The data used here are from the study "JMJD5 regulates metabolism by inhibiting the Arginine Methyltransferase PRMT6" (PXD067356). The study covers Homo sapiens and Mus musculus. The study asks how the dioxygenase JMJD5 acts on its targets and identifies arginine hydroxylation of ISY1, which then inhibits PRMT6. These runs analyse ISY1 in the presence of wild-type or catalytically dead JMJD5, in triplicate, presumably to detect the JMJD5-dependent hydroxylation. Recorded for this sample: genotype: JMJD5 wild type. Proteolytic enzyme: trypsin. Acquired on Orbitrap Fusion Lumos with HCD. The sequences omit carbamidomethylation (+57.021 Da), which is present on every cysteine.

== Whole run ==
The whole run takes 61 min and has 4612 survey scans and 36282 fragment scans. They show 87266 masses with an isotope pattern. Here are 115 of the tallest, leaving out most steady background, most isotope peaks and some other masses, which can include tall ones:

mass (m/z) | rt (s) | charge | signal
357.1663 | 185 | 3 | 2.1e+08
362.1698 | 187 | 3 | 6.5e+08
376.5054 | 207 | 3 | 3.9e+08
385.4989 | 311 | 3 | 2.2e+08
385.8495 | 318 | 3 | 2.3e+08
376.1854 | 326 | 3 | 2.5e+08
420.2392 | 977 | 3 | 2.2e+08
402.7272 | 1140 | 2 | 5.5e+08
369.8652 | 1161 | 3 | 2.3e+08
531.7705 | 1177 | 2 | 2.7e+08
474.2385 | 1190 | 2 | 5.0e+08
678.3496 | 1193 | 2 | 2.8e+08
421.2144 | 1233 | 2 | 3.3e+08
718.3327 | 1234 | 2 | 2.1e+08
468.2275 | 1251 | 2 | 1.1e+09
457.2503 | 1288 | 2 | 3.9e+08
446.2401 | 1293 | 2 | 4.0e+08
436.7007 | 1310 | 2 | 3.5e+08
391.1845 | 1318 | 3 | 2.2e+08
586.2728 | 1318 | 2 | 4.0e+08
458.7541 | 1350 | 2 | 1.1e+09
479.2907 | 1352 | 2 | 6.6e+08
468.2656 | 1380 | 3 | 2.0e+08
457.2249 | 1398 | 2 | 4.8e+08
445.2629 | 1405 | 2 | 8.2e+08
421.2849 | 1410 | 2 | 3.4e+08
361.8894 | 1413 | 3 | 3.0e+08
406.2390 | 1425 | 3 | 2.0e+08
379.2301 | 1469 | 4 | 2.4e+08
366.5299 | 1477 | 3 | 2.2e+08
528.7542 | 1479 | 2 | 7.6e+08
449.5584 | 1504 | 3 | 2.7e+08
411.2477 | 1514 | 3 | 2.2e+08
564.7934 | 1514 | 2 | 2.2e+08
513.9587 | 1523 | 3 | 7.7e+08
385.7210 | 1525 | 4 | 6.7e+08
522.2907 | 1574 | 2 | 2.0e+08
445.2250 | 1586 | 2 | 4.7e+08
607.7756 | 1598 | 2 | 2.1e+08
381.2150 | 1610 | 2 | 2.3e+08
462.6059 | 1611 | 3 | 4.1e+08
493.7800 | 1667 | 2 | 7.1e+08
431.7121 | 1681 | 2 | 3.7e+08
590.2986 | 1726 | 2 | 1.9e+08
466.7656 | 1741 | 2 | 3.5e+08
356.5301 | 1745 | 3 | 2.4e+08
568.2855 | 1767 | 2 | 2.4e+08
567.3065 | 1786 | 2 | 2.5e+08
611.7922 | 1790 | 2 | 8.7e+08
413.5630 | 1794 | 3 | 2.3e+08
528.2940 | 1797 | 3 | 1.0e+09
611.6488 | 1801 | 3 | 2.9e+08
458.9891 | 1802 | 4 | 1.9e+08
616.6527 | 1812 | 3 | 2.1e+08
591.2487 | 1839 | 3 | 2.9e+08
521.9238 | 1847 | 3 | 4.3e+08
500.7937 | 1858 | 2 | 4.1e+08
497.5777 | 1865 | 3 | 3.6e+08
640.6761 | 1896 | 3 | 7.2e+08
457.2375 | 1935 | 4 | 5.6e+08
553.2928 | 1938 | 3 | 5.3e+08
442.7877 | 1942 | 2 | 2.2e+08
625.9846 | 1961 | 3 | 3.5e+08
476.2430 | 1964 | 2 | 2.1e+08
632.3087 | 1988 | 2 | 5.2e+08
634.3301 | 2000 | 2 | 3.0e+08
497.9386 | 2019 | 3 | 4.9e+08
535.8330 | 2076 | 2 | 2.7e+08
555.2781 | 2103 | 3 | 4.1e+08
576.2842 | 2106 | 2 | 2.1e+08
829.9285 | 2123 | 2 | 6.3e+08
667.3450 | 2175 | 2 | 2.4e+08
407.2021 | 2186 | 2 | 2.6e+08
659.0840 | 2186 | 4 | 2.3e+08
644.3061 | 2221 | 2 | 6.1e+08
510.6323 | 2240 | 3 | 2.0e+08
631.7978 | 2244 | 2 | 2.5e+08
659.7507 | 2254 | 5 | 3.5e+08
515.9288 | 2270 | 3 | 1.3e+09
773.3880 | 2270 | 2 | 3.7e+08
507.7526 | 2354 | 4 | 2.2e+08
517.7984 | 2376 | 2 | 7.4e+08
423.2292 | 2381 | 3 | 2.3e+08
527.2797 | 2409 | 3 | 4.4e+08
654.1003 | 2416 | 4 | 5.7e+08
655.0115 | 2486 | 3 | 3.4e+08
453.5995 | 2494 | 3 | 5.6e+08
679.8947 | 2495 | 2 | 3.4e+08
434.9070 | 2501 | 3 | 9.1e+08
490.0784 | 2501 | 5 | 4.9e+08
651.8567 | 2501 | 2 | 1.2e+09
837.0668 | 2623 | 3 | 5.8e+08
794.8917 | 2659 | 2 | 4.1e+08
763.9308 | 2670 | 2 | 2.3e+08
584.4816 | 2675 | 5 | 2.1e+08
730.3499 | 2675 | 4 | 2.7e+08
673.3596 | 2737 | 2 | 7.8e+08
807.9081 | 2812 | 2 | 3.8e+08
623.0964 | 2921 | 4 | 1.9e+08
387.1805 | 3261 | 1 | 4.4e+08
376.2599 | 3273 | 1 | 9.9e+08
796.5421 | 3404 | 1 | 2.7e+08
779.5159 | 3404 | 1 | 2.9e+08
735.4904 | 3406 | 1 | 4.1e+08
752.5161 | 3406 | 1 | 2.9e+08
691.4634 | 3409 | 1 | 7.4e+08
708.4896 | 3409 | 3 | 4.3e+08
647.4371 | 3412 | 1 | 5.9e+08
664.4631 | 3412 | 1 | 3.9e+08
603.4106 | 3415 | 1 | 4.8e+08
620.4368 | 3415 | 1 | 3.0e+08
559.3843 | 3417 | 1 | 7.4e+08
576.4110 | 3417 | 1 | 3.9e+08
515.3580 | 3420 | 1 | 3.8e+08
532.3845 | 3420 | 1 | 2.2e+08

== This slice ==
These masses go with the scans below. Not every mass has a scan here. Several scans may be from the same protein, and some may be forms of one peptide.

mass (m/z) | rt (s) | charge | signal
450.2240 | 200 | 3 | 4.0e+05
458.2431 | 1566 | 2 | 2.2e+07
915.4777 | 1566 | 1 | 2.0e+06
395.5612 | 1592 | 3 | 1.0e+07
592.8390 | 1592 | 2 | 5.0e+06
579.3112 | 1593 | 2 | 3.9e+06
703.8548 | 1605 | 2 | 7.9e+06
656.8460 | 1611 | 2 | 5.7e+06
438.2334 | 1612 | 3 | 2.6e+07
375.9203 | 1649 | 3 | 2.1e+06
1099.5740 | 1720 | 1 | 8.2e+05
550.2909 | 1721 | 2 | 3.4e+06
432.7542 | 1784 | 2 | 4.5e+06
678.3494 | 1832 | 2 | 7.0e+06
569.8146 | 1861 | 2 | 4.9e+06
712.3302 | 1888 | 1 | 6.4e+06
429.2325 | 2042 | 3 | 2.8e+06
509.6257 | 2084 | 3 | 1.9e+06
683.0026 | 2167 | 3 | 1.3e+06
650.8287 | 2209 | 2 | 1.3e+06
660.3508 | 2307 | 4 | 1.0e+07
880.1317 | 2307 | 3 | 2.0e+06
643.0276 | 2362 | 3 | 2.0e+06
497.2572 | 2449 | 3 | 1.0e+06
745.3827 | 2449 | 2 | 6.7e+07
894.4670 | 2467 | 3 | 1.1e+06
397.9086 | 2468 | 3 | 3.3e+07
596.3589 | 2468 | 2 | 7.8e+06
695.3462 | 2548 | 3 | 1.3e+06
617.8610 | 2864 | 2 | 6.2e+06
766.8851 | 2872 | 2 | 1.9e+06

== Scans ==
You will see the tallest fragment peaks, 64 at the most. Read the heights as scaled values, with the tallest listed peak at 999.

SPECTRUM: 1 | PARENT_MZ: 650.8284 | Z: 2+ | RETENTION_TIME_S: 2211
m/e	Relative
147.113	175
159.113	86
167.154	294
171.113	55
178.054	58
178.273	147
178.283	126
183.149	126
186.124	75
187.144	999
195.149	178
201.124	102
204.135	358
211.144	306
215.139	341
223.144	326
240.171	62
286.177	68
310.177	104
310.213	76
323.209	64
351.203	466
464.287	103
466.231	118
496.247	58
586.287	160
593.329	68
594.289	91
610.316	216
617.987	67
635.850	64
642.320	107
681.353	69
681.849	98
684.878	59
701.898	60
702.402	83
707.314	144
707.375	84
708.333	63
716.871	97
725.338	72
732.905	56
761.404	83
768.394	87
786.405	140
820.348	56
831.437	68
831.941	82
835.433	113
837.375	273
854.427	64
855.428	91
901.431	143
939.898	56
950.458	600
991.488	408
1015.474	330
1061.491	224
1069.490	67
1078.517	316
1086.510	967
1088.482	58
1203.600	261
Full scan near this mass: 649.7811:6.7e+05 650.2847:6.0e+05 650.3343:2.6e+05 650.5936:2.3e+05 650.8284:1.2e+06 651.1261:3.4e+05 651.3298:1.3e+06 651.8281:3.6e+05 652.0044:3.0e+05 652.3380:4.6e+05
Peak annotations:
ion	m/z
y(1)	147.113
a(2)	187.144
b(2)	215.139
b(3)	286.177
y(2)	310.177
y(4)	586.287
y(6)-H2O	768.394
y(6)	786.405
y(7)	901.431
y(8)	1015.474
y(9)-NH3	1069.490
y(9)	1086.510
ID: TLANDSIFEYK [90%]
Protein: Zinc finger protein 484 (ZNF484, Q5JVG2)

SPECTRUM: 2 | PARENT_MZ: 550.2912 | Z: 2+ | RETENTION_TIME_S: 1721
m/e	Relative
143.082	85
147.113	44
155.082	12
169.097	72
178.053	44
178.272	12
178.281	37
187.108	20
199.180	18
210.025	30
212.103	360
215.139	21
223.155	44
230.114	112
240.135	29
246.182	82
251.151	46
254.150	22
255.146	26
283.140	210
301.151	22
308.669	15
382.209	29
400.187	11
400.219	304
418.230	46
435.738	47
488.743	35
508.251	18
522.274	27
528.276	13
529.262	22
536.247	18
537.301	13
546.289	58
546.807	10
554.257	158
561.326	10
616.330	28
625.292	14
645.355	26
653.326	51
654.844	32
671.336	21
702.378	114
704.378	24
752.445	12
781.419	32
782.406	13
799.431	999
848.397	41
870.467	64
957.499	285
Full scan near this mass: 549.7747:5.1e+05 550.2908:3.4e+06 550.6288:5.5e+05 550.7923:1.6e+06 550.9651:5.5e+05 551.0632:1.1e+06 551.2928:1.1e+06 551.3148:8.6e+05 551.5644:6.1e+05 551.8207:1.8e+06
Peak annotations:
ion	m/z
b(1)	143.082
y(1)	147.113
int(PG)	155.082
int(AP)	169.097
b(2)-H2O	212.103
b(2)	230.114
y(2)	246.182
int(PGV)	254.150
b(3)-H2O	283.140
b(3)	301.151
int(PGVQ)	382.209
y(8)^2	400.219
y(4)	418.230
y(9)^2	435.738
y(5)-H2O	528.276
y(5)-NH3	529.262
y(5)	546.289
int(PGVQGD)	554.257
y(6)	645.355
y(7)	702.378
y(8)-H2O	781.419
y(8)-NH3	782.406
y(8)	799.431
y(9)	870.467
y(10)	957.499
ID: (+43.01)-VSAPGVQGDVK [90%]
Protein: Neuroblast differentiation-associated protein AHNAK (AHNAK, Q09666)

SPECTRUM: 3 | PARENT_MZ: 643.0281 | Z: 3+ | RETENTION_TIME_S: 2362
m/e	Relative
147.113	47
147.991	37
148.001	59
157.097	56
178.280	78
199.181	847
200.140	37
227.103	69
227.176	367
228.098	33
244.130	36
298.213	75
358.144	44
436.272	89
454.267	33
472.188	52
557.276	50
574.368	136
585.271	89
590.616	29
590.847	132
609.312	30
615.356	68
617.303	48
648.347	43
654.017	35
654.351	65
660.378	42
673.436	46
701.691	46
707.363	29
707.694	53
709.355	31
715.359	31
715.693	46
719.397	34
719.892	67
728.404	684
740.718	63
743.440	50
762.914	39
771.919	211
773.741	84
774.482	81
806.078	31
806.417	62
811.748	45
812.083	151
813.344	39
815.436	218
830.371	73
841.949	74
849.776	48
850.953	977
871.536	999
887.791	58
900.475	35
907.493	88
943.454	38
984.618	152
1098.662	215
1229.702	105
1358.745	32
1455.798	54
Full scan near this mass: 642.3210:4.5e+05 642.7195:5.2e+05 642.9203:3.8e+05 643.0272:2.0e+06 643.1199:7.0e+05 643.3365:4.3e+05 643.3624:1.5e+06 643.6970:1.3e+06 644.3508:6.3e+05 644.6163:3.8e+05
Peak annotations:
ion	m/z
y(1)	147.113
a(2)	199.181
y(3)-NH3^2	200.140
int(PE)	227.103
b(2)	227.176
b(3)	298.213
int(PEM)	358.144
y(8)^2	436.272
b(5)-H2O	454.267
int(PEMN)	472.188
y(5)	574.368
int(PEMNL)	585.271
y(11)^2	615.356
y(6)	673.436
y(13)-H2O^2	719.397
y(13)-NH3^2	719.892
y(13)^2	728.404
y(14)-H2O^2	762.914
y(14)^2	771.919
y(7)	774.482
y(15)^2	815.436
y(16)-H2O^2	841.949
y(16)^2	850.953
y(8)	871.536
y(17)^2	907.493
b(9)	943.454
y(9)	984.618
y(10)	1098.662
y(11)	1229.702
y(12)	1358.745
y(13)	1455.798
ID: IIASSPEMNLPTVSALRK [99%]
Protein: Pyrroline-5-carboxylate reductase 2 (PYCR2, Q96C36)

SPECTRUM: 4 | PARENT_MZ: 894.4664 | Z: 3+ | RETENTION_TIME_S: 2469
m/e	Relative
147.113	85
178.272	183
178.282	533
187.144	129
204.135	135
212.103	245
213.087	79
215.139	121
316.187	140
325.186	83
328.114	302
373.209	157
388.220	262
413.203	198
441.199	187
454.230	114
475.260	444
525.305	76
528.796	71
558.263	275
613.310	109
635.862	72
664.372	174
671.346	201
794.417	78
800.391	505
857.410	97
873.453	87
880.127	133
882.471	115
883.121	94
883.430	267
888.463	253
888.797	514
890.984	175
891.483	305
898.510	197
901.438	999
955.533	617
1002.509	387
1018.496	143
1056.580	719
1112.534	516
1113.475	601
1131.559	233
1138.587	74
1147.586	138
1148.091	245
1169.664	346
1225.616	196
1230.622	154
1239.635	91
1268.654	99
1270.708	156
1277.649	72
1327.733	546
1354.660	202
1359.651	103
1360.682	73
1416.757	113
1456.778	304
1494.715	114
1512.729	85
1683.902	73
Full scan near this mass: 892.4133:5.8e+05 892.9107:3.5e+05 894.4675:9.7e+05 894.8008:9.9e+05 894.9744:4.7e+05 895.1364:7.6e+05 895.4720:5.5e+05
Peak annotations:
ion	m/z
y(1)	147.113
int(TL-CO)	187.144
y(2)	204.135
int(PN)	212.103
int(TL)	215.139
int(TLT)	316.187
int(PNL)	325.186
int(GTLT)	373.209
y(4)	388.220
int(PNLE)	454.230
y(11)^2	528.796
b(5)	558.263
b(11)^2	613.310
y(13)^2	635.862
y(14)^2	664.372
b(6)	671.346
b(7)	800.391
y(18)-NH3^2	882.471
b(8)-H2O	883.430
p-H2O^3	888.463
p-NH3^3	888.797
y(18)^2	890.984
y(18)^2 iso1	891.483
y(9)	898.510
b(8)	901.438
y(10)	955.533
y(11)	1056.580
b(10)	1112.534
b(22)-H2O^2	1138.587
b(22)^2	1147.586
b(22)^2 iso1	1148.091
y(12)	1169.664
b(11)	1225.616
b(24)-H2O^2	1230.622
b(24)^2	1239.635
y(13)	1270.708
y(14)	1327.733
b(12)	1354.660
y(15)	1456.778
b(14)-H2O	1494.715
b(14)	1512.729
y(17)	1683.902
ID: (+43.01)-GSRVDIETPNLEGTLTGPRLGSPSGK [70%]
Protein: Neuroblast differentiation-associated protein AHNAK (AHNAK, Q09666), if the peptide is right

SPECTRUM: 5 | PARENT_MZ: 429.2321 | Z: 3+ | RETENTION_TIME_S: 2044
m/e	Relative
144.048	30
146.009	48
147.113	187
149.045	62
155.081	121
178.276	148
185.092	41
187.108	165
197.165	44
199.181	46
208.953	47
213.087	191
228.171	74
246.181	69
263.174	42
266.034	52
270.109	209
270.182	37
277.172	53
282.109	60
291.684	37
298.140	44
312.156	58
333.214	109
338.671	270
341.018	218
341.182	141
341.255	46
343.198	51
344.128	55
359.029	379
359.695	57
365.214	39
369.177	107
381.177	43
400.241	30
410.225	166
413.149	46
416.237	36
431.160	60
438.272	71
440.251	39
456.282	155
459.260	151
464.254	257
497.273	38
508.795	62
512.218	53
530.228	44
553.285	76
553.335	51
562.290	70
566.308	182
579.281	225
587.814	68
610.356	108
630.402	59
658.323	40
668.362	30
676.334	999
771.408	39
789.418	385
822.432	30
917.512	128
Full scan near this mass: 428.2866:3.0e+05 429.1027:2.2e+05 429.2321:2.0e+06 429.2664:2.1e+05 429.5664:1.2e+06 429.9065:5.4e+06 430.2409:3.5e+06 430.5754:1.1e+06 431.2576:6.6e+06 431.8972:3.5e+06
Peak annotations:
ion	m/z
y(1)	147.113
b(2)	155.081
int(PD-CO)	185.092
int(SV)	187.108
int(PD)	213.087
y(2)-H2O	228.171
y(2)	246.181
b(3)	270.109
int(PDV)	312.156
y(3)	333.214
y(6)^2	338.671
a(4)	341.182
int(VKL)	341.255
int(DVK)	343.198
int(PDM)	344.128
b(4)	369.177
y(11)^3	410.225
int(PDMS)	431.160
int(PDVK)	440.251
int(DVKL)	456.282
y(8)^2	459.260
y(4)	464.254
b(5)	497.273
y(9)^2	508.795
int(PDMSV)	530.228
int(PDVKL)	553.335
y(10)^2	566.308
y(5)	579.281
b(6)	610.356
y(6)-H2O	658.323
y(6)	676.334
y(7)-H2O	771.408
y(7)	789.418
b(8)	822.432
y(8)	917.512
ID: GPDVKLPDMSVK [99%]
Protein: Neuroblast differentiation-associated protein AHNAK (AHNAK, Q09666)

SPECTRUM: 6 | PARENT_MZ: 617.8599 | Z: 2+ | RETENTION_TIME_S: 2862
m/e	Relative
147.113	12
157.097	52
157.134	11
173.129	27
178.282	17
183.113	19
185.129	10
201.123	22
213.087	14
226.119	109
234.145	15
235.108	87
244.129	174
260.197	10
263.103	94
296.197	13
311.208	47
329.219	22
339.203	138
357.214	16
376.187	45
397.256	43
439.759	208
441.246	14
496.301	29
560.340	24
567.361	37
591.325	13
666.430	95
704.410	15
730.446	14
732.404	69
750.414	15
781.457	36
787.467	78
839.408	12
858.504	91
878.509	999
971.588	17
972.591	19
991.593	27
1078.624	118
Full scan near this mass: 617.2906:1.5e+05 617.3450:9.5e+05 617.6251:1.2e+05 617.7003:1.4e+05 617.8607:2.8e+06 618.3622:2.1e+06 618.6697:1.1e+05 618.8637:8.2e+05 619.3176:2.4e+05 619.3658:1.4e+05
Peak annotations:
ion	m/z
y(1)	147.113
b(1)	157.097
int(SI-CO)	173.129
int(SI-H2O)	183.113
int(SI)	201.123
int(PD)	213.087
b(2)-H2O	226.119
b(2)	244.129
y(2)	260.197
a(3)	329.219
b(3)-H2O	339.203
b(3)	357.214
y(3)	397.256
y(8)^2	439.759
y(9)^2	496.301
y(5)	567.361
y(6)	666.430
y(7)	781.457
y(8)	878.509
y(9)	991.593
y(10)	1078.624
ID: (+43.01)-ISIPDVGLHLK [85%]
Protein: Neuroblast differentiation-associated protein AHNAK (AHNAK, Q09666)

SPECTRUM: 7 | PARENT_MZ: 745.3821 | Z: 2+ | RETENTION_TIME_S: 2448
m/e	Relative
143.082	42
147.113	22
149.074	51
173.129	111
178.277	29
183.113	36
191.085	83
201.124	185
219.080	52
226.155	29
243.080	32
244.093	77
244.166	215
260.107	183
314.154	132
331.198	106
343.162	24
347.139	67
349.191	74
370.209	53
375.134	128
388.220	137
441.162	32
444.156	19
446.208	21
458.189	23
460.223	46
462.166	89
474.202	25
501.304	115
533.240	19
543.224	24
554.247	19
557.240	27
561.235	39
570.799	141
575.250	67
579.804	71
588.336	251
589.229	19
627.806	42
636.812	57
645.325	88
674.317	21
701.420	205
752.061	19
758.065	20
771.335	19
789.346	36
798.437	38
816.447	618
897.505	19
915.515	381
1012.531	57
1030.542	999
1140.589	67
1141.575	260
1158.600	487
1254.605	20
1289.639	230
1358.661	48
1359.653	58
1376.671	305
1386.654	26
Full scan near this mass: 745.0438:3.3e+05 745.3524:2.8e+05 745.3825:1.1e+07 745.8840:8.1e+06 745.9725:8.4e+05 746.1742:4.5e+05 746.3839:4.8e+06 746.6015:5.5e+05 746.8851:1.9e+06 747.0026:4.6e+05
Peak annotations:
ion	m/z
y(1)	147.113
a(2)	173.129
b(2)-H2O	183.113
int(SM-CO)	191.085
b(2)	201.124
int(SM)	219.080
y(2)-H2O	226.155
int(QD)	244.093
y(2)	244.166
int(MQ)	260.107
b(3)-H2O	314.154
y(3)	331.198
int(QDV)	343.162
int(SMQ)	347.139
y(4)-H2O	370.209
int(MQD)	375.134
y(4)	388.220
int(QDVD)	458.189
b(4)	460.223
int(SMQD)	462.166
int(MQDV)	474.202
y(5)	501.304
b(5)-H2O	557.240
y(11)-H2O^2	570.799
b(5)	575.250
y(11)^2	579.804
y(6)	588.336
y(12)-NH3^2	636.812
y(12)^2	645.325
b(6)	674.317
y(7)	701.420
b(7)-H2O	771.335
b(7)	789.346
y(8)-H2O	798.437
y(8)	816.447
y(9)-H2O	897.505
y(9)	915.515
y(10)-H2O	1012.531
y(10)	1030.542
y(11)-H2O	1140.589
y(11)	1158.600
y(12)	1289.639
y(13)-H2O	1358.661
y(13)-NH3	1359.653
y(13)	1376.671
ID: ISMQDVDLSLGSPK [99%]
Protein: Neuroblast differentiation-associated protein AHNAK (AHNAK, Q09666)

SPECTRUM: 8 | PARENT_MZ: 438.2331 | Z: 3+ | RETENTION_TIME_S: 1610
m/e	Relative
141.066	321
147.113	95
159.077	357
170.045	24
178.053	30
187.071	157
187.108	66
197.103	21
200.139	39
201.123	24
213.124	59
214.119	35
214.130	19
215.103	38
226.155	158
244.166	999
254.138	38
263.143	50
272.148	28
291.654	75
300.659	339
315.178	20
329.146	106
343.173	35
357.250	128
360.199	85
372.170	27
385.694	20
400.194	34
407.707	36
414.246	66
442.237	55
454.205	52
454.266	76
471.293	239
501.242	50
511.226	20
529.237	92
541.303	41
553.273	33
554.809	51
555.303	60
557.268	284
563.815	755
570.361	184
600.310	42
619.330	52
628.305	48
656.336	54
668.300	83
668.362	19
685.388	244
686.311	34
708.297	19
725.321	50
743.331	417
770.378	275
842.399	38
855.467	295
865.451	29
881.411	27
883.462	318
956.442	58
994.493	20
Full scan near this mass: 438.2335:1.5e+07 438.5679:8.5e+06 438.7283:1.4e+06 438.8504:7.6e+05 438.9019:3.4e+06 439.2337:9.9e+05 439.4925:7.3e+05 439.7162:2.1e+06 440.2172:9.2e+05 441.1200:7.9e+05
Peak annotations:
ion	m/z
y(1)	147.113
a(2)	159.077
b(2)	187.071
int(VD-CO)	187.108
int(VN)	214.119
int(GR)	214.130
int(VD)	215.103
y(2)-H2O	226.155
y(2)	244.166
int(DVN)	329.146
int(EGR)	343.173
y(3)	357.250
b(7)^2	372.170
b(4)	400.194
y(4)-NH3	454.266
y(4)	471.293
a(5)	501.242
b(5)-H2O	511.226
b(5)	529.237
y(10)-H2O^2	554.809
y(10)-NH3^2	555.303
y(10)^2	563.815
y(5)	570.361
a(6)	600.310
y(11)-H2O^2	619.330
b(6)	628.305
y(6)-NH3	668.362
y(6)	685.388
b(7)-H2O	725.321
b(7)	743.331
b(8)	842.399
b(9)	956.442
ID: GEGREVDVNLPK [99%]
Protein: Neuroblast differentiation-associated protein AHNAK (AHNAK, Q09666)

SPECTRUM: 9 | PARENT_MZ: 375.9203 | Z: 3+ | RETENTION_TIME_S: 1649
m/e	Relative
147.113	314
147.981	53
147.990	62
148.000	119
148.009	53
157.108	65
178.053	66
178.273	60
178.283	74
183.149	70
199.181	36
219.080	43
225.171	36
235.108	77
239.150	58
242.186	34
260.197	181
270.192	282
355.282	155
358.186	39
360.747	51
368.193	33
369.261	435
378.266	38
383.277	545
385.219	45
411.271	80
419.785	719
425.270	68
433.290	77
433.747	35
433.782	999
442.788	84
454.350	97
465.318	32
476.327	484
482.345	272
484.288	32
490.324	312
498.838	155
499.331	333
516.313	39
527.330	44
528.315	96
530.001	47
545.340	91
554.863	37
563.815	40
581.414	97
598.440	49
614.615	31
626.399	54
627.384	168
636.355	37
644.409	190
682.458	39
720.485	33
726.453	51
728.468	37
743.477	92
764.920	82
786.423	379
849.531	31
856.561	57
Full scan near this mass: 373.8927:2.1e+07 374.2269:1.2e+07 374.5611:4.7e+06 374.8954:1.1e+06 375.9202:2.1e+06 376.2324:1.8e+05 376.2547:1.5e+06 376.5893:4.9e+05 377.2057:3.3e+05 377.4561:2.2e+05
Peak annotations:
ion	m/z
y(1)	147.113
y(2)-H2O	242.186
y(2)	260.197
b(2)	270.192
a(3)	355.282
b(6)-NH3^2	360.747
b(6)^2	369.261
b(3)	383.277
int(VRE)	385.219
b(7)-NH3^2	425.270
b(7)^2	433.782
a(4)	454.350
b(4)-NH3	465.318
b(4)	482.345
int(VVRE)	484.288
b(8)^2	490.324
y(4)-H2O	527.330
y(4)-NH3	528.315
y(4)	545.340
b(5)	581.414
y(5)-H2O	626.399
y(5)-NH3	627.384
y(5)	644.409
b(6)-NH3	720.485
y(6)-NH3	726.453
y(6)	743.477
b(7)-NH3	849.531
y(7)	856.561
ID: RLLVVRELK [99%]
Protein: Elongator complex protein 1 (ELP1, O95163)

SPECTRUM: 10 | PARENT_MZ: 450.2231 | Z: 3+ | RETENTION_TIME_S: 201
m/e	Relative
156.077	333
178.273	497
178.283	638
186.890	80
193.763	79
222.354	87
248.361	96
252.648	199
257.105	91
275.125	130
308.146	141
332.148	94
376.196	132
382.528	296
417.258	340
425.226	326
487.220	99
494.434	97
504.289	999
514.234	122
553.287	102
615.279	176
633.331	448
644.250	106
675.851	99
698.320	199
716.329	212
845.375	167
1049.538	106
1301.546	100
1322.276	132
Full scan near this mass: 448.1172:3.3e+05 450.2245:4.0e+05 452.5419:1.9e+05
Peak annotations:
ion	m/z
y(5)^2	252.648
b(6)^2	308.146
y(4)	417.258
y(5)	504.289
b(5)	514.234
y(10)^2	553.287
b(6)	615.279
y(6)	633.331
b(7)-H2O	698.320
b(7)	716.329
b(8)	845.375
ID: DGARNTTESGGRK [99%]
Protein: Cysteine-rich PDZ-binding protein (CRIPT, Q9P021)

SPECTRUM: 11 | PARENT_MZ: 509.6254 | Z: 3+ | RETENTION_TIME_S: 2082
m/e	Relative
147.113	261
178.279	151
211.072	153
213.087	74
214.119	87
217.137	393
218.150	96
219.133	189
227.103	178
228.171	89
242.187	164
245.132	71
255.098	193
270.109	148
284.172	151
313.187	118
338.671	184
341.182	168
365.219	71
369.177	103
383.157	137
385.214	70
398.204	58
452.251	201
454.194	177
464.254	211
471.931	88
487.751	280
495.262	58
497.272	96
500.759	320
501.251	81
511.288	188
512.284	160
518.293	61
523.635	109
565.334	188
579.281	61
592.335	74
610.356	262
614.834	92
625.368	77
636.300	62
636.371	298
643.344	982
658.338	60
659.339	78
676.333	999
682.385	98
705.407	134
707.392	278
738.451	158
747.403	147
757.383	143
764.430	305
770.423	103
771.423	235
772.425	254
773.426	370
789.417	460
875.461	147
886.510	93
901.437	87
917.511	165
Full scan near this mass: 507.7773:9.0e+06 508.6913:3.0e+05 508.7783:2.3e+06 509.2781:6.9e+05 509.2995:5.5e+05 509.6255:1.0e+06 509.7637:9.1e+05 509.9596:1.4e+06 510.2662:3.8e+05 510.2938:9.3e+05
Compared with scan 5, this peptide measures about 241.18 Da heavier. Recurring here: scan 5's y(1), y(4), y(5), y(6), y(6)^2, y(7) and y(8). Moved by the same mass: that scan's b(3) to 511.288 (b(5) here), b(4) to 610.356 (b(6) here), b(5) to 738.451 (b(7) here).
Peak annotations:
ion	m/z
y(1)	147.113
y(2)-H2O	228.171
b(2)	242.187
int(GPD)	270.109
y(6)^2	338.671
int(GPDV)	369.177
int(KGPD)	398.204
y(4)	464.254
y(13)^3	471.931
b(5)	511.288
y(5)	579.281
b(6)	610.356
y(11)^2	614.834
y(12)^2	643.344
y(6)	676.333
y(13)^2	707.392
b(7)	738.451
y(7)	789.417
y(8)	917.511
ID: LKGPDVKLPDMSVK [99%]
Protein: Neuroblast differentiation-associated protein AHNAK (AHNAK, Q09666)

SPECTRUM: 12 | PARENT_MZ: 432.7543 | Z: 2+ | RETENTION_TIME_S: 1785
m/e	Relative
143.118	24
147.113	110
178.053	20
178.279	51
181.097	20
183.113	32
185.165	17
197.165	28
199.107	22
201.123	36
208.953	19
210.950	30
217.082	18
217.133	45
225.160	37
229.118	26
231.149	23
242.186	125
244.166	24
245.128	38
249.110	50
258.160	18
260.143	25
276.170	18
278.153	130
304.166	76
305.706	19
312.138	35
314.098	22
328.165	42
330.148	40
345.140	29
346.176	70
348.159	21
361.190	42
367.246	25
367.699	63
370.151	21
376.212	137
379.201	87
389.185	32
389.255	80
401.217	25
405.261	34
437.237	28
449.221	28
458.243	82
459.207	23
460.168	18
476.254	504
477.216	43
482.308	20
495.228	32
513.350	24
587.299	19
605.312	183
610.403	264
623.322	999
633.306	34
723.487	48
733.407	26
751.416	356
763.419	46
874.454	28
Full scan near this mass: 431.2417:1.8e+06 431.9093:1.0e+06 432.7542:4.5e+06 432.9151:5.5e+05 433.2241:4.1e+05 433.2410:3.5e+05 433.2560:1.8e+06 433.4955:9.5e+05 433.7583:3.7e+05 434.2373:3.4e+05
Peak annotations:
ion	m/z
y(1)	147.113
int(PT-H2O)	181.097
int(PT)	199.107
int(FP-CO)	217.133
b(2)-NH3	225.160
b(2)	242.186
int(FP)	245.128
y(2)-H2O	260.143
int(KF)	276.170
y(2)	278.153
int(PTM-H2O)	312.138
int(FPT-H2O)	328.165
int(PTM)	330.148
int(FPT)	346.176
y(3)-H2O	361.190
y(6)-NH3^2	367.699
y(6)^2	376.212
y(3)	379.201
b(3)	389.255
y(4)-H2O	458.243
y(4)	476.254
int(FPTM)	477.216
y(5)-H2O	605.312
y(5)	623.322
y(6)-H2O	733.407
y(6)	751.416
ID: IKFPTMK [99%]
Protein: Neuroblast differentiation-associated protein AHNAK (AHNAK, Q09666)

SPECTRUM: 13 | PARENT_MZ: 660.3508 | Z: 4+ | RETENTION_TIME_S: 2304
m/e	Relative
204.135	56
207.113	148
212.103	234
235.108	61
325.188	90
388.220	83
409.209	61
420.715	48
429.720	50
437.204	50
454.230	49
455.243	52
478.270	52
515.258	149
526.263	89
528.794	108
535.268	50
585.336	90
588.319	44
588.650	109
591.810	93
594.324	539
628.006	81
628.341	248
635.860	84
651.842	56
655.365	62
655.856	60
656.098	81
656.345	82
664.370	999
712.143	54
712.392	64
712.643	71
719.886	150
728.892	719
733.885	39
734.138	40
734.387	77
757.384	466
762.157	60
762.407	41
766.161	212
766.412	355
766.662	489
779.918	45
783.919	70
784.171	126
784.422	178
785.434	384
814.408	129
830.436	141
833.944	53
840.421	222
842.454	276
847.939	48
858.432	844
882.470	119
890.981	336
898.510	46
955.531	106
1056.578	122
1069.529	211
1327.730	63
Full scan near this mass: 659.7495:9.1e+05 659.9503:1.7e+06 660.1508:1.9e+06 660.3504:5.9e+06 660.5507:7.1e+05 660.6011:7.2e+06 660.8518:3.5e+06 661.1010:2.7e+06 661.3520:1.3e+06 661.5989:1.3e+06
Peak annotations:
ion	m/z
y(2)	204.135
int(PN)	212.103
int(PNL)	325.188
y(4)	388.220
b(8)-H2O^2	420.715
b(8)^2	429.720
int(PNLE)	454.230
y(10)^2	478.270
b(5)	515.258
b(10)-H2O^2	526.263
y(11)^2	528.794
b(10)^2	535.268
y(12)^2	585.336
b(11)^2	591.810
y(18)^3	594.324
y(19)^3	628.006
b(6)	628.341
y(13)^2	635.860
y(14)-H2O^2	655.365
p-NH3^4	656.098
p-NH3^4 iso1	656.345
y(14)^2	664.370
y(15)-H2O^2	719.886
y(15)^2	728.892
b(7)	757.384
y(16)^2	785.434
a(8)	830.436
y(17)-NH3^2	833.944
b(8)-H2O	840.421
y(17)^2	842.454
b(8)	858.432
y(18)-NH3^2	882.470
y(18)^2	890.981
y(9)	898.510
y(10)	955.531
y(11)	1056.578
b(10)	1069.529
y(14)	1327.730
ID: GSRVDIETPNLEGTLTGPRLGSPSGK [99%]
Protein: Neuroblast differentiation-associated protein AHNAK (AHNAK, Q09666)

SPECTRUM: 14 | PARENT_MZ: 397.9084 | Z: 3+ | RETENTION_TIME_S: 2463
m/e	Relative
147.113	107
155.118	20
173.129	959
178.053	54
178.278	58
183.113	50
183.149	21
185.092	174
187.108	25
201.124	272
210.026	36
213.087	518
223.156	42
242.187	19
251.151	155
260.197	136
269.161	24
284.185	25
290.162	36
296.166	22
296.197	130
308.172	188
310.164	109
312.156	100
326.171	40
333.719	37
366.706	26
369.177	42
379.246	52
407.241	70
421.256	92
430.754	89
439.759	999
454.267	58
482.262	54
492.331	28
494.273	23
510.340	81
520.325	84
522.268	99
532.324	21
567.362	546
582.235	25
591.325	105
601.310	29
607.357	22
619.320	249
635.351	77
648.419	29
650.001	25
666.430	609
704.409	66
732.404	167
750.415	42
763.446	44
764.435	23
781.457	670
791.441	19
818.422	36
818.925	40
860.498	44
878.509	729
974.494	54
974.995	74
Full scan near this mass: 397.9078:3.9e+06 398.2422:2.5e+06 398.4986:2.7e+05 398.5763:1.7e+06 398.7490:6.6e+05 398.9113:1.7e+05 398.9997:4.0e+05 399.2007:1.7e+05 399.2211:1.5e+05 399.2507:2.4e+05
Compared with scan 6, this peptide measures about 43.00 Da lighter. The peaks in common include that scan's y(1), y(2), y(5), y(6), y(7), y(8) and y(8)^2. Shifted by that mass: that scan's b(2) to 201.124.
Peak annotations:
ion	m/z
y(1)	147.113
a(2)	173.129
b(2)-H2O	183.113
int(PD-CO)	185.092
b(2)	201.124
int(PD)	213.087
int(LH-CO)	223.156
y(2)-H2O	242.187
int(LH)	251.151
y(2)	260.197
y(5)^2	284.185
b(3)-H2O	296.197
int(GLH)	308.172
int(PDV)	312.156
int(IPD)	326.171
y(6)^2	333.719
int(PDVG)	369.177
y(3)-H2O	379.246
int(VGLH)	407.241
int(GLHL)	421.256
y(8)-H2O^2	430.754
y(8)^2	439.759
int(PDVGL)	482.262
y(4)-H2O	492.331
y(4)	510.340
y(5)	567.362
int(PDVGLH)	619.320
y(6)	666.430
y(7)-H2O	763.446
y(7)-NH3	764.435
y(7)	781.457
y(8)-H2O	860.498
y(8)	878.509
ID: ISIPDVGLHLK [99%]
Protein: Neuroblast differentiation-associated protein AHNAK (AHNAK, Q09666)

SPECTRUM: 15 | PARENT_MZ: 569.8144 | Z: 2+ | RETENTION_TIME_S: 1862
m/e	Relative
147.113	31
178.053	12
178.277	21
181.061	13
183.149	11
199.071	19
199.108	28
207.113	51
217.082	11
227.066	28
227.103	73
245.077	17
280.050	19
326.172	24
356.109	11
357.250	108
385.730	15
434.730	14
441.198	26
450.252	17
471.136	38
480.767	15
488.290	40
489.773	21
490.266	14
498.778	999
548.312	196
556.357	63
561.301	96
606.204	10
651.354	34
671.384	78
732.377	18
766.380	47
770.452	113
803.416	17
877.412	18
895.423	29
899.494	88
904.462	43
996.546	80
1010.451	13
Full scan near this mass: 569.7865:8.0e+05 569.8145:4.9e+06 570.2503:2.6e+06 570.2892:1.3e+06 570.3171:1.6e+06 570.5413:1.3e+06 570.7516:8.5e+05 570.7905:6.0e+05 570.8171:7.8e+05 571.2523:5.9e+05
Peak annotations:
ion	m/z
y(1)	147.113
int(PE-CO)	199.108
int(PE)	227.103
int(PEV)	326.172
y(7)^2	385.730
int(PEVD)	441.198
y(8)^2	450.252
y(9)-H2O^2	489.773
y(9)-NH3^2	490.266
y(9)^2	498.778
y(5)	556.357
p-NH3^2	561.301
y(6)	671.384
y(7)	770.452
y(8)	899.494
y(9)	996.546
ID: (+43.01)-VPEVDVRGPK [85%]
Protein: Neuroblast differentiation-associated protein AHNAK (AHNAK, Q09666)

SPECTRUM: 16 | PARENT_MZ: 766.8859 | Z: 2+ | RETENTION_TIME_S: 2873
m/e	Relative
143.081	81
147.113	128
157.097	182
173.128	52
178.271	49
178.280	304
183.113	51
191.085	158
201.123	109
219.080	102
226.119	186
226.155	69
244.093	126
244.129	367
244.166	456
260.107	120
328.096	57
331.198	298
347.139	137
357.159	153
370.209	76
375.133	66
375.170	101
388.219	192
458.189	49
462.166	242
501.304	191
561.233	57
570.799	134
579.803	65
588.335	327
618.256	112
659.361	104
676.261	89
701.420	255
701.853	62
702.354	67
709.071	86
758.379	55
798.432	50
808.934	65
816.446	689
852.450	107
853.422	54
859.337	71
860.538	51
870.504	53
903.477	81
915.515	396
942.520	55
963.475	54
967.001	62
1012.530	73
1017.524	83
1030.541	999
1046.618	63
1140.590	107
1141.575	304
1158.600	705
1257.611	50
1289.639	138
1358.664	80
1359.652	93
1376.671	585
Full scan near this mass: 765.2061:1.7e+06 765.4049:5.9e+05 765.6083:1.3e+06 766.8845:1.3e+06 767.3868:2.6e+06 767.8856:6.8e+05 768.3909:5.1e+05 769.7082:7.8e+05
Compared with scan 7, this peptide measures about 43.01 Da heavier. Shared peaks include scan 7's y(7), y(8), y(9), y(10), y(11), y(11)^2, y(12) and y(13). Moved by the same mass: scan 7's b(2) to 244.129, b(5) to 618.256.
Peak annotations:
ion	m/z
y(1)	147.113
b(1)	157.097
int(LS-CO)	173.128
int(LS-H2O)	183.113
int(SM-CO)	191.085
int(LS)	201.123
int(SM)	219.080
b(2)-H2O	226.119
y(2)-H2O	226.155
int(QD)	244.093
b(2)	244.129
y(2)	244.166
int(MQ)	260.107
y(3)	331.198
int(SMQ)	347.139
b(3)-H2O	357.159
y(4)-H2O	370.209
int(MQD)	375.133
b(3)	375.170
y(4)	388.219
int(QDVD)	458.189
int(SMQD)	462.166
y(5)	501.304
y(11)-H2O^2	570.799
y(11)^2	579.803
y(6)	588.335
b(5)	618.256
y(7)	701.420
p-NH3^2	758.379
y(8)-H2O	798.432
y(8)	816.446
y(9)	915.515
y(10)-H2O	1012.530
y(10)	1030.541
y(11)-H2O	1140.590
y(11)-NH3	1141.575
y(11)	1158.600
y(12)	1289.639
y(13)-H2O	1358.664
y(13)-NH3	1359.652
y(13)	1376.671
ID: (+43.01)-ISMQDVDLSLGSPK [80%]
Protein: Neuroblast differentiation-associated protein AHNAK (AHNAK, Q09666), if the peptide is right

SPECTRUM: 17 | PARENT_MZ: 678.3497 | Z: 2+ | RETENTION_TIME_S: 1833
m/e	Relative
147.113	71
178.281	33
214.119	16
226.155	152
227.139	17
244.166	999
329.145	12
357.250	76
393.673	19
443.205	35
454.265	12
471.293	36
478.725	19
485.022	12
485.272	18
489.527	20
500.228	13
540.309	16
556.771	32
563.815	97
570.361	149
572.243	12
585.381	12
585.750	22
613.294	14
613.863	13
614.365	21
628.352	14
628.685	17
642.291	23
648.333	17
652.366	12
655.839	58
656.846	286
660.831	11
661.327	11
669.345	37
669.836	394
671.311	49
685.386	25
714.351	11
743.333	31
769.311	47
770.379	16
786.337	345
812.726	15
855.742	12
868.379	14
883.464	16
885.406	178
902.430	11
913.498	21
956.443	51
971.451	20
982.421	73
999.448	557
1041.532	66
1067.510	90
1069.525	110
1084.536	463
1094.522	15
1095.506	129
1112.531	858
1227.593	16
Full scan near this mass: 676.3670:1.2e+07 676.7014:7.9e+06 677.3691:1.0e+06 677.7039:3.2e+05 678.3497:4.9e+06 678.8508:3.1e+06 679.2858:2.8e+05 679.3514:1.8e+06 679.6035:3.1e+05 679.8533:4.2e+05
Against scan 8, this peptide measures about 43.01 Da heavier. Recurring here: that scan's y(1), y(2), y(3), y(4), y(5), y(6) and y(10)^2. Moved by the same mass, divided by the ion's charge: scan 8's b(5) to 572.243, b(6) to 671.311, b(7) to 786.337, b(7)^2 to 393.673, b(8) to 885.406.
Peak annotations:
ion	m/z
y(1)	147.113
int(VN)	214.119
y(2)-H2O	226.155
y(2)-NH3	227.139
y(2)	244.166
int(DVN)	329.145
y(3)	357.250
b(7)^2	393.673
y(4)-NH3	454.265
y(4)	471.293
b(9)^2	500.228
b(10)^2	556.771
y(10)^2	563.815
y(5)	570.361
b(5)	572.243
p-H2O^2	669.345
p-NH3^2	669.836
b(6)	671.311
y(6)	685.386
b(7)-NH3	769.311
b(7)	786.337
b(8)-NH3	868.379
b(8)	885.406
y(8)	913.498
a(9)	971.451
b(9)-NH3	982.421
b(9)	999.448
a(10)	1084.536
b(10)-H2O	1094.522
b(10)-NH3	1095.506
b(10)	1112.531
ID: (+43.01)-GEGREVDVNLPK [80%]
Protein: Neuroblast differentiation-associated protein AHNAK (AHNAK, Q09666), if the peptide is right

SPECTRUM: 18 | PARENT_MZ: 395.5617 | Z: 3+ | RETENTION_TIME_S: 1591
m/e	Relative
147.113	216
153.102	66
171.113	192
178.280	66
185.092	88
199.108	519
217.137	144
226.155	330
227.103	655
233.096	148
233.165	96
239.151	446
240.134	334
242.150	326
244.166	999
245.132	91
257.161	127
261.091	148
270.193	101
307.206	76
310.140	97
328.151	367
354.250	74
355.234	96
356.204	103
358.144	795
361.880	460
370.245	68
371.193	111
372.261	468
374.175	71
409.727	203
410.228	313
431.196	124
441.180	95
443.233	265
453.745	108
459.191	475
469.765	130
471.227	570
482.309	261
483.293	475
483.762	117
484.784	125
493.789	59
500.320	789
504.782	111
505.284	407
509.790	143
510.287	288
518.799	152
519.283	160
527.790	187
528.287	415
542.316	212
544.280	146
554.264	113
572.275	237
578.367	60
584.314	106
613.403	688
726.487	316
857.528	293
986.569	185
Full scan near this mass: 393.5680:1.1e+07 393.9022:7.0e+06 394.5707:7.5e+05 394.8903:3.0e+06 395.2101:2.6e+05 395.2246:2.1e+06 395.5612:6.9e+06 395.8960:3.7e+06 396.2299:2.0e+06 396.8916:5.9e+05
Peak annotations:
ion	m/z
y(1)	147.113
a(2)	171.113
b(2)	199.108
int(MI-CO)	217.137
y(2)-H2O	226.155
int(PE)	227.103
int(EM-CO)	233.096
y(4)-NH3^2	242.150
y(2)	244.166
int(MI)	245.132
int(QK)	257.161
int(EM)	261.091
y(5)^2	307.206
b(3)-H2O	310.140
b(3)	328.151
y(3)-H2O	354.250
y(3)-NH3	355.234
int(PEM)	358.144
y(9)^3	361.880
int(IQK)	370.245
y(3)	372.261
int(EMI)	374.175
a(4)	431.196
b(4)-H2O	441.180
b(4)	459.191
int(PEMI)	471.227
y(4)-H2O	482.309
y(4)-NH3	483.293
y(8)-H2O^2	484.784
y(8)^2	493.789
y(4)	500.320
y(9)^2	542.316
a(5)	544.280
b(5)-H2O	554.264
b(5)	572.275
int(PEMII)	584.314
y(5)	613.403
y(6)	726.487
y(7)	857.528
y(8)	986.569
ID: TPEMIIQKPK [99%]
Protein: Neuroblast differentiation-associated protein AHNAK (AHNAK, Q09666)

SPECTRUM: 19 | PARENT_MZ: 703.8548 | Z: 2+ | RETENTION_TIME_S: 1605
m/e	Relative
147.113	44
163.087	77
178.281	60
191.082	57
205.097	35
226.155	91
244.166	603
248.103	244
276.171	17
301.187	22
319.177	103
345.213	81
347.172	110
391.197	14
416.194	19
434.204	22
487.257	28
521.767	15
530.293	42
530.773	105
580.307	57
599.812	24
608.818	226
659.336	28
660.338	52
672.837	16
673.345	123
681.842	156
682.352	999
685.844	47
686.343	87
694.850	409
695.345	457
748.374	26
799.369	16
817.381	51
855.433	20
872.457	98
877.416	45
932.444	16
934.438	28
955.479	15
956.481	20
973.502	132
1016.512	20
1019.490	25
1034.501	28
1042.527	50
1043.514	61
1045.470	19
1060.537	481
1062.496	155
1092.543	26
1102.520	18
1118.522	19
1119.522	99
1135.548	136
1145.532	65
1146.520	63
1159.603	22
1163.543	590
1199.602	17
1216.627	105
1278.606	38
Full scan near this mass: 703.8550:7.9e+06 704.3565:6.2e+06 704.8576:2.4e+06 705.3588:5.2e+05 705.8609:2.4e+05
Peak annotations:
ion	m/z
y(1)	147.113
a(1)	163.087
b(1)	191.082
y(2)-H2O	226.155
y(2)	244.166
b(2)	248.103
a(3)	319.177
y(3)	345.213
b(3)	347.172
b(4)-H2O	416.194
b(4)	434.204
y(9)^2	487.257
y(10)-H2O^2	521.767
y(5)	530.293
y(10)^2	530.773
y(11)^2	580.307
y(12)-H2O^2	599.812
y(12)^2	608.818
y(6)	659.336
p-H2O^2	694.850
p-NH3^2	695.345
b(7)	748.374
y(8)-NH3	855.433
y(8)	872.457
b(8)	877.416
b(9)	934.438
y(9)-NH3	956.481
y(9)	973.502
a(10)	1034.501
y(10)-H2O	1042.527
y(10)-NH3	1043.514
b(10)-NH3	1045.470
y(10)	1060.537
b(10)	1062.496
a(11)	1135.548
b(11)-H2O	1145.532
b(11)-NH3	1146.520
y(11)	1159.603
b(11)	1163.543
y(12)-NH3	1199.602
y(12)	1216.627
ID: (+43.01)-FGVSTGREGQTPK [85%]
Protein: Neuroblast differentiation-associated protein AHNAK (AHNAK, Q09666)

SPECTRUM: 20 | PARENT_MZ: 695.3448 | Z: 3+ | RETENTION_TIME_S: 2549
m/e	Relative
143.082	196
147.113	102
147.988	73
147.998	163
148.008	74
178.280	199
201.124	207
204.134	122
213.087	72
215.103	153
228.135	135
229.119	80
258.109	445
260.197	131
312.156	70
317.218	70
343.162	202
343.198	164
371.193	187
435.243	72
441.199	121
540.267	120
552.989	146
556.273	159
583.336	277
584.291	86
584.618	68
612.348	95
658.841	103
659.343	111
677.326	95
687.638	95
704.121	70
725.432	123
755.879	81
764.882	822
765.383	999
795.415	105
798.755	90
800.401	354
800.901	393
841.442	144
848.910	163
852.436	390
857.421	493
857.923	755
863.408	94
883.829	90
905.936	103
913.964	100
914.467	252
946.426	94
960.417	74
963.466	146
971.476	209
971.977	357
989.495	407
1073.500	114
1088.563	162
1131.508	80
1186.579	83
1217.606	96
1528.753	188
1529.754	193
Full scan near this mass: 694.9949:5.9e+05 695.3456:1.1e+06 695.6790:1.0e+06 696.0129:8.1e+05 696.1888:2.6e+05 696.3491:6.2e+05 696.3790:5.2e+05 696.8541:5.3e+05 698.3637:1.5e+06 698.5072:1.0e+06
Peak annotations:
ion	m/z
b(1)	143.082
y(1)	147.113
int(DI-CO)	201.124
int(PD)	213.087
int(DV)	215.103
int(IN)	228.135
int(DI)	229.119
b(2)	258.109
y(2)	260.197
int(PDV)	312.156
int(DIN)	343.162
a(3)	343.198
b(3)	371.193
int(PDVE)	441.199
int(PDVEV)	540.267
b(5)	556.273
y(4)	583.336
y(11)^2	658.841
y(11)^2 iso1	659.343
int(PDVEVH)	677.326
y(13)-H2O^2	755.879
y(13)^2	764.882
y(13)^2 iso1	765.383
y(6)	795.415
y(14)^2	800.401
y(14)^2 iso1	800.901
y(15)-NH3^2	848.910
y(7)	852.436
y(15)^2	857.421
y(15)^2 iso1	857.923
y(16)^2	913.964
y(17)^2	971.476
y(17)^2 iso1	971.977
y(8)	989.495
y(9)	1088.563
y(10)	1217.606
y(13)	1528.753
y(13) iso1	1529.754
ID: (+43.01)-VDINAPDVEVHGPDWHLK [85%]
Protein: Neuroblast differentiation-associated protein AHNAK (AHNAK, Q09666)

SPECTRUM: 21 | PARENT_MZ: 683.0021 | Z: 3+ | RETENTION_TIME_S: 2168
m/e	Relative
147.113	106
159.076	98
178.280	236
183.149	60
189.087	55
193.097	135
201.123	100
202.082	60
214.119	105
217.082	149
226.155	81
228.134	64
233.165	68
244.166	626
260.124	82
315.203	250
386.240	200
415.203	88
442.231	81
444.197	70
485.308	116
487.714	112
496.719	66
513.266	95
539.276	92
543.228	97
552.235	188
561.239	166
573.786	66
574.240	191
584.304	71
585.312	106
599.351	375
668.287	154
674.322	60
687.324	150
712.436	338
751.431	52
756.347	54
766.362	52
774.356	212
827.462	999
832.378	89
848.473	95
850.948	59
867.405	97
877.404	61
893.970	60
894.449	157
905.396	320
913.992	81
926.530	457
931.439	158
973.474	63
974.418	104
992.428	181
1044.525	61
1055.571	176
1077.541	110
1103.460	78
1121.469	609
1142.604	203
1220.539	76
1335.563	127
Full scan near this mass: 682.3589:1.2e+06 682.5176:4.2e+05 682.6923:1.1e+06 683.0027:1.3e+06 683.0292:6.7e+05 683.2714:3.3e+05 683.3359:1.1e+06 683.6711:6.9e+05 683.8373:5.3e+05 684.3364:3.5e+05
Peak annotations:
ion	m/z
y(1)	147.113
b(2)	159.076
int(SE-CO)	189.087
int(NV)	214.119
int(SE)	217.082
y(2)-H2O	226.155
int(LN)	228.134
y(2)	244.166
b(3)	260.124
y(3)	315.203
y(4)	386.240
int(VDLN)	442.231
b(8)-H2O^2	444.197
y(5)	485.308
b(9)-H2O^2	487.714
b(9)^2	496.719
b(10)-H2O^2	552.235
b(10)^2	561.239
y(6)	599.351
b(12)^2	668.287
y(7)	712.436
y(8)	827.462
a(8)	877.404
y(16)^2	894.449
b(8)	905.396
y(9)	926.530
y(18)^2	973.474
b(9)-H2O	974.418
b(9)	992.428
y(10)	1055.571
b(10)-H2O	1103.460
b(10)	1121.469
y(11)	1142.604
b(11)	1220.539
b(12)	1335.563
ID: TGTCRIS(-18.01)M(+15.99)SEVDLNVAAPK [80%]
Protein: Neuroblast differentiation-associated protein AHNAK (AHNAK, Q09666), if the peptide is right

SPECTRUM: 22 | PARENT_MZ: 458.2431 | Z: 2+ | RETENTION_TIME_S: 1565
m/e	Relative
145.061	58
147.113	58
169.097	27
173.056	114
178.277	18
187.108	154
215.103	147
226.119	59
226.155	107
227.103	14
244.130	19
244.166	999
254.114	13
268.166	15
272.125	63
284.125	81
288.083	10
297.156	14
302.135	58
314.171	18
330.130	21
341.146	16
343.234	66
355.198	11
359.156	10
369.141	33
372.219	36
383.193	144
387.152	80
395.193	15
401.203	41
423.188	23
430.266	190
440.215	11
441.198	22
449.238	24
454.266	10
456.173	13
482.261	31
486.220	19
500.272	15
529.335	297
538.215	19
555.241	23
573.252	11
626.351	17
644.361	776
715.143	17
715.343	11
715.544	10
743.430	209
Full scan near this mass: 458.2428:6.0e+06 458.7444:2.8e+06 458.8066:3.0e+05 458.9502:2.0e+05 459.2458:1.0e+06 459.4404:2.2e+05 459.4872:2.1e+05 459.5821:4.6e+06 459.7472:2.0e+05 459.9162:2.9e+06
Peak annotations:
ion	m/z
a(2)	145.061
y(1)	147.113
int(VS-H2O)	169.097
b(2)	173.056
int(VS)	187.108
int(DV)	215.103
y(2)-H2O	226.155
a(3)	244.130
y(2)	244.166
b(3)-H2O	254.114
b(3)	272.125
int(DVS-H2O)	284.125
int(DVS)	302.135
y(6)-NH3^2	314.171
int(DVD)	330.130
y(3)	343.234
a(4)	359.156
b(4)-H2O	369.141
y(7)^2	372.219
b(4)	387.152
int(VDVS)	401.203
y(4)	430.266
p-H2O^2	449.238
b(5)	486.220
y(5)	529.335
b(6)-H2O	555.241
b(6)	573.252
y(6)-H2O	626.351
y(6)	644.361
y(7)	743.430
ID: GDVDVSVPK [99%]
Protein: Neuroblast differentiation-associated protein AHNAK (AHNAK, Q09666)

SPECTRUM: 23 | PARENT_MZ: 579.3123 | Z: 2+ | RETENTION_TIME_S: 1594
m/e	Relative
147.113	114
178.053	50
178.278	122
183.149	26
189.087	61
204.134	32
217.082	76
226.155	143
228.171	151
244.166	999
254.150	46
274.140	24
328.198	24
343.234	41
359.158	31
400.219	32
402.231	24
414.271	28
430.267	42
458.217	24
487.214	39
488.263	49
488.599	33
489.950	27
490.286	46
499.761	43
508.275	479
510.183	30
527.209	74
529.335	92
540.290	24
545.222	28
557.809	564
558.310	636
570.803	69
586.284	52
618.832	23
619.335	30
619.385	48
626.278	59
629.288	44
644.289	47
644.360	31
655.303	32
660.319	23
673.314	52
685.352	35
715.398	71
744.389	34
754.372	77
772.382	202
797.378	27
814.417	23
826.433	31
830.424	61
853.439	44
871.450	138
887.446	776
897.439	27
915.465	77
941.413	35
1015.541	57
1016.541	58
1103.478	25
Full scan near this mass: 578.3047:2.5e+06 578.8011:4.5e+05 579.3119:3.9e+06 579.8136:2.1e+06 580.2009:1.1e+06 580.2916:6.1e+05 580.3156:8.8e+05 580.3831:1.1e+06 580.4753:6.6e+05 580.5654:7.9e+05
Peak annotations:
ion	m/z
y(1)	147.113
y(2)-H2O	226.155
y(2)	244.166
b(2)-NH3	254.150
b(3)	328.198
y(3)	343.234
y(4)	430.267
y(10)-NH3^2	499.761
y(10)^2	508.275
y(5)	529.335
p-NH3^2	570.803
b(6)	629.288
y(6)	644.360
y(7)	715.398
b(8)-H2O	797.378
y(8)	830.424
y(9)	887.446
b(9)-NH3	897.439
y(10)	1015.541
y(10) iso1	1016.541
ID: (+43.01)-VKGDADVSVPK [90%]
Protein: Neuroblast differentiation-associated protein AHNAK (AHNAK, Q09666)

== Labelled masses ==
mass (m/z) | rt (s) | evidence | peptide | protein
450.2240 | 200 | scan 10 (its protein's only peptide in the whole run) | DGARNTTESGGRK | CRIPT (rests on one peptide)
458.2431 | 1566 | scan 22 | GDVDVSVPK | AHNAK
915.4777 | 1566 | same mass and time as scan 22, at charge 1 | GDVDVSVPK | AHNAK
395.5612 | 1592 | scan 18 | TPEMIIQKPK | AHNAK
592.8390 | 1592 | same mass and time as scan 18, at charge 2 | TPEMIIQKPK | AHNAK
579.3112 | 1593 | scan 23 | (+43.01)-VKGDADVSVPK | AHNAK
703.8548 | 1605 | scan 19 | (+43.01)-FGVSTGREGQTPK | AHNAK
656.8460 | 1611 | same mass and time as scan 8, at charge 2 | GEGREVDVNLPK | AHNAK
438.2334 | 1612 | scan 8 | GEGREVDVNLPK | AHNAK
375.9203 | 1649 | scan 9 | RLLVVRELK | ELP1
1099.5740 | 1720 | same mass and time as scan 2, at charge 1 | (+43.01)-VSAPGVQGDVK | AHNAK
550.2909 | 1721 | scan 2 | (+43.01)-VSAPGVQGDVK | AHNAK
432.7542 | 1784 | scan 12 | IKFPTMK | AHNAK
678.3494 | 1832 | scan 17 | (+43.01)-GEGREVDVNLPK (uncertain) | AHNAK, if the peptide is right
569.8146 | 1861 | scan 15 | (+43.01)-VPEVDVRGPK | AHNAK
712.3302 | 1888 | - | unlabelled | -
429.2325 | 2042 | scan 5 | GPDVKLPDMSVK | AHNAK
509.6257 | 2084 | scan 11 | LKGPDVKLPDMSVK | AHNAK
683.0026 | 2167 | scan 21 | TGTCRIS(-18.01)M(+15.99)SEVDLNVAAPK (uncertain) | AHNAK, if the peptide is right
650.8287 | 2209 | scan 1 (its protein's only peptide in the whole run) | TLANDSIFEYK | ZNF484 (rests on one peptide)
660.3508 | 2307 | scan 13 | GSRVDIETPNLEGTLTGPRLGSPSGK | AHNAK
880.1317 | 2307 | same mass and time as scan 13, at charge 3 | GSRVDIETPNLEGTLTGPRLGSPSGK | AHNAK
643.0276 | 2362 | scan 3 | IIASSPEMNLPTVSALRK | PYCR2
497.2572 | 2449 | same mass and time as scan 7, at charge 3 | ISMQDVDLSLGSPK | AHNAK
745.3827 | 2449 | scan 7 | ISMQDVDLSLGSPK | AHNAK
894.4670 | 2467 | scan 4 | (+43.01)-GSRVDIETPNLEGTLTGPRLGSPSGK (uncertain) | AHNAK, if the peptide is right
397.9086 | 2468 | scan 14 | ISIPDVGLHLK | AHNAK
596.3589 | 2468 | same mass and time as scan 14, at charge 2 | ISIPDVGLHLK | AHNAK
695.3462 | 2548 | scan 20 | (+43.01)-VDINAPDVEVHGPDWHLK | AHNAK
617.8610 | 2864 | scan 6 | (+43.01)-ISIPDVGLHLK | AHNAK
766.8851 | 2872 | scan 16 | (+43.01)-ISMQDVDLSLGSPK (uncertain) | AHNAK, if the peptide is right

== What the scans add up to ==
- Scans 2, 5, 6, 7, 8, 11, 12, 13, 14, 15, 18, 19, 20, 22 and 23: 14 peptides of Neuroblast differentiation-associated protein AHNAK (AHNAK, Q09666). These scans cover residues 304-310, 314-326, 490-513, 520-530, 538-563, 600-609, 680-693, 1211-1219, 1269-1280, 1451-1461, 1492-1509 and 1869-1879 of its 5890 residues. Scans 4, 16, 17 and 21 may belong here too.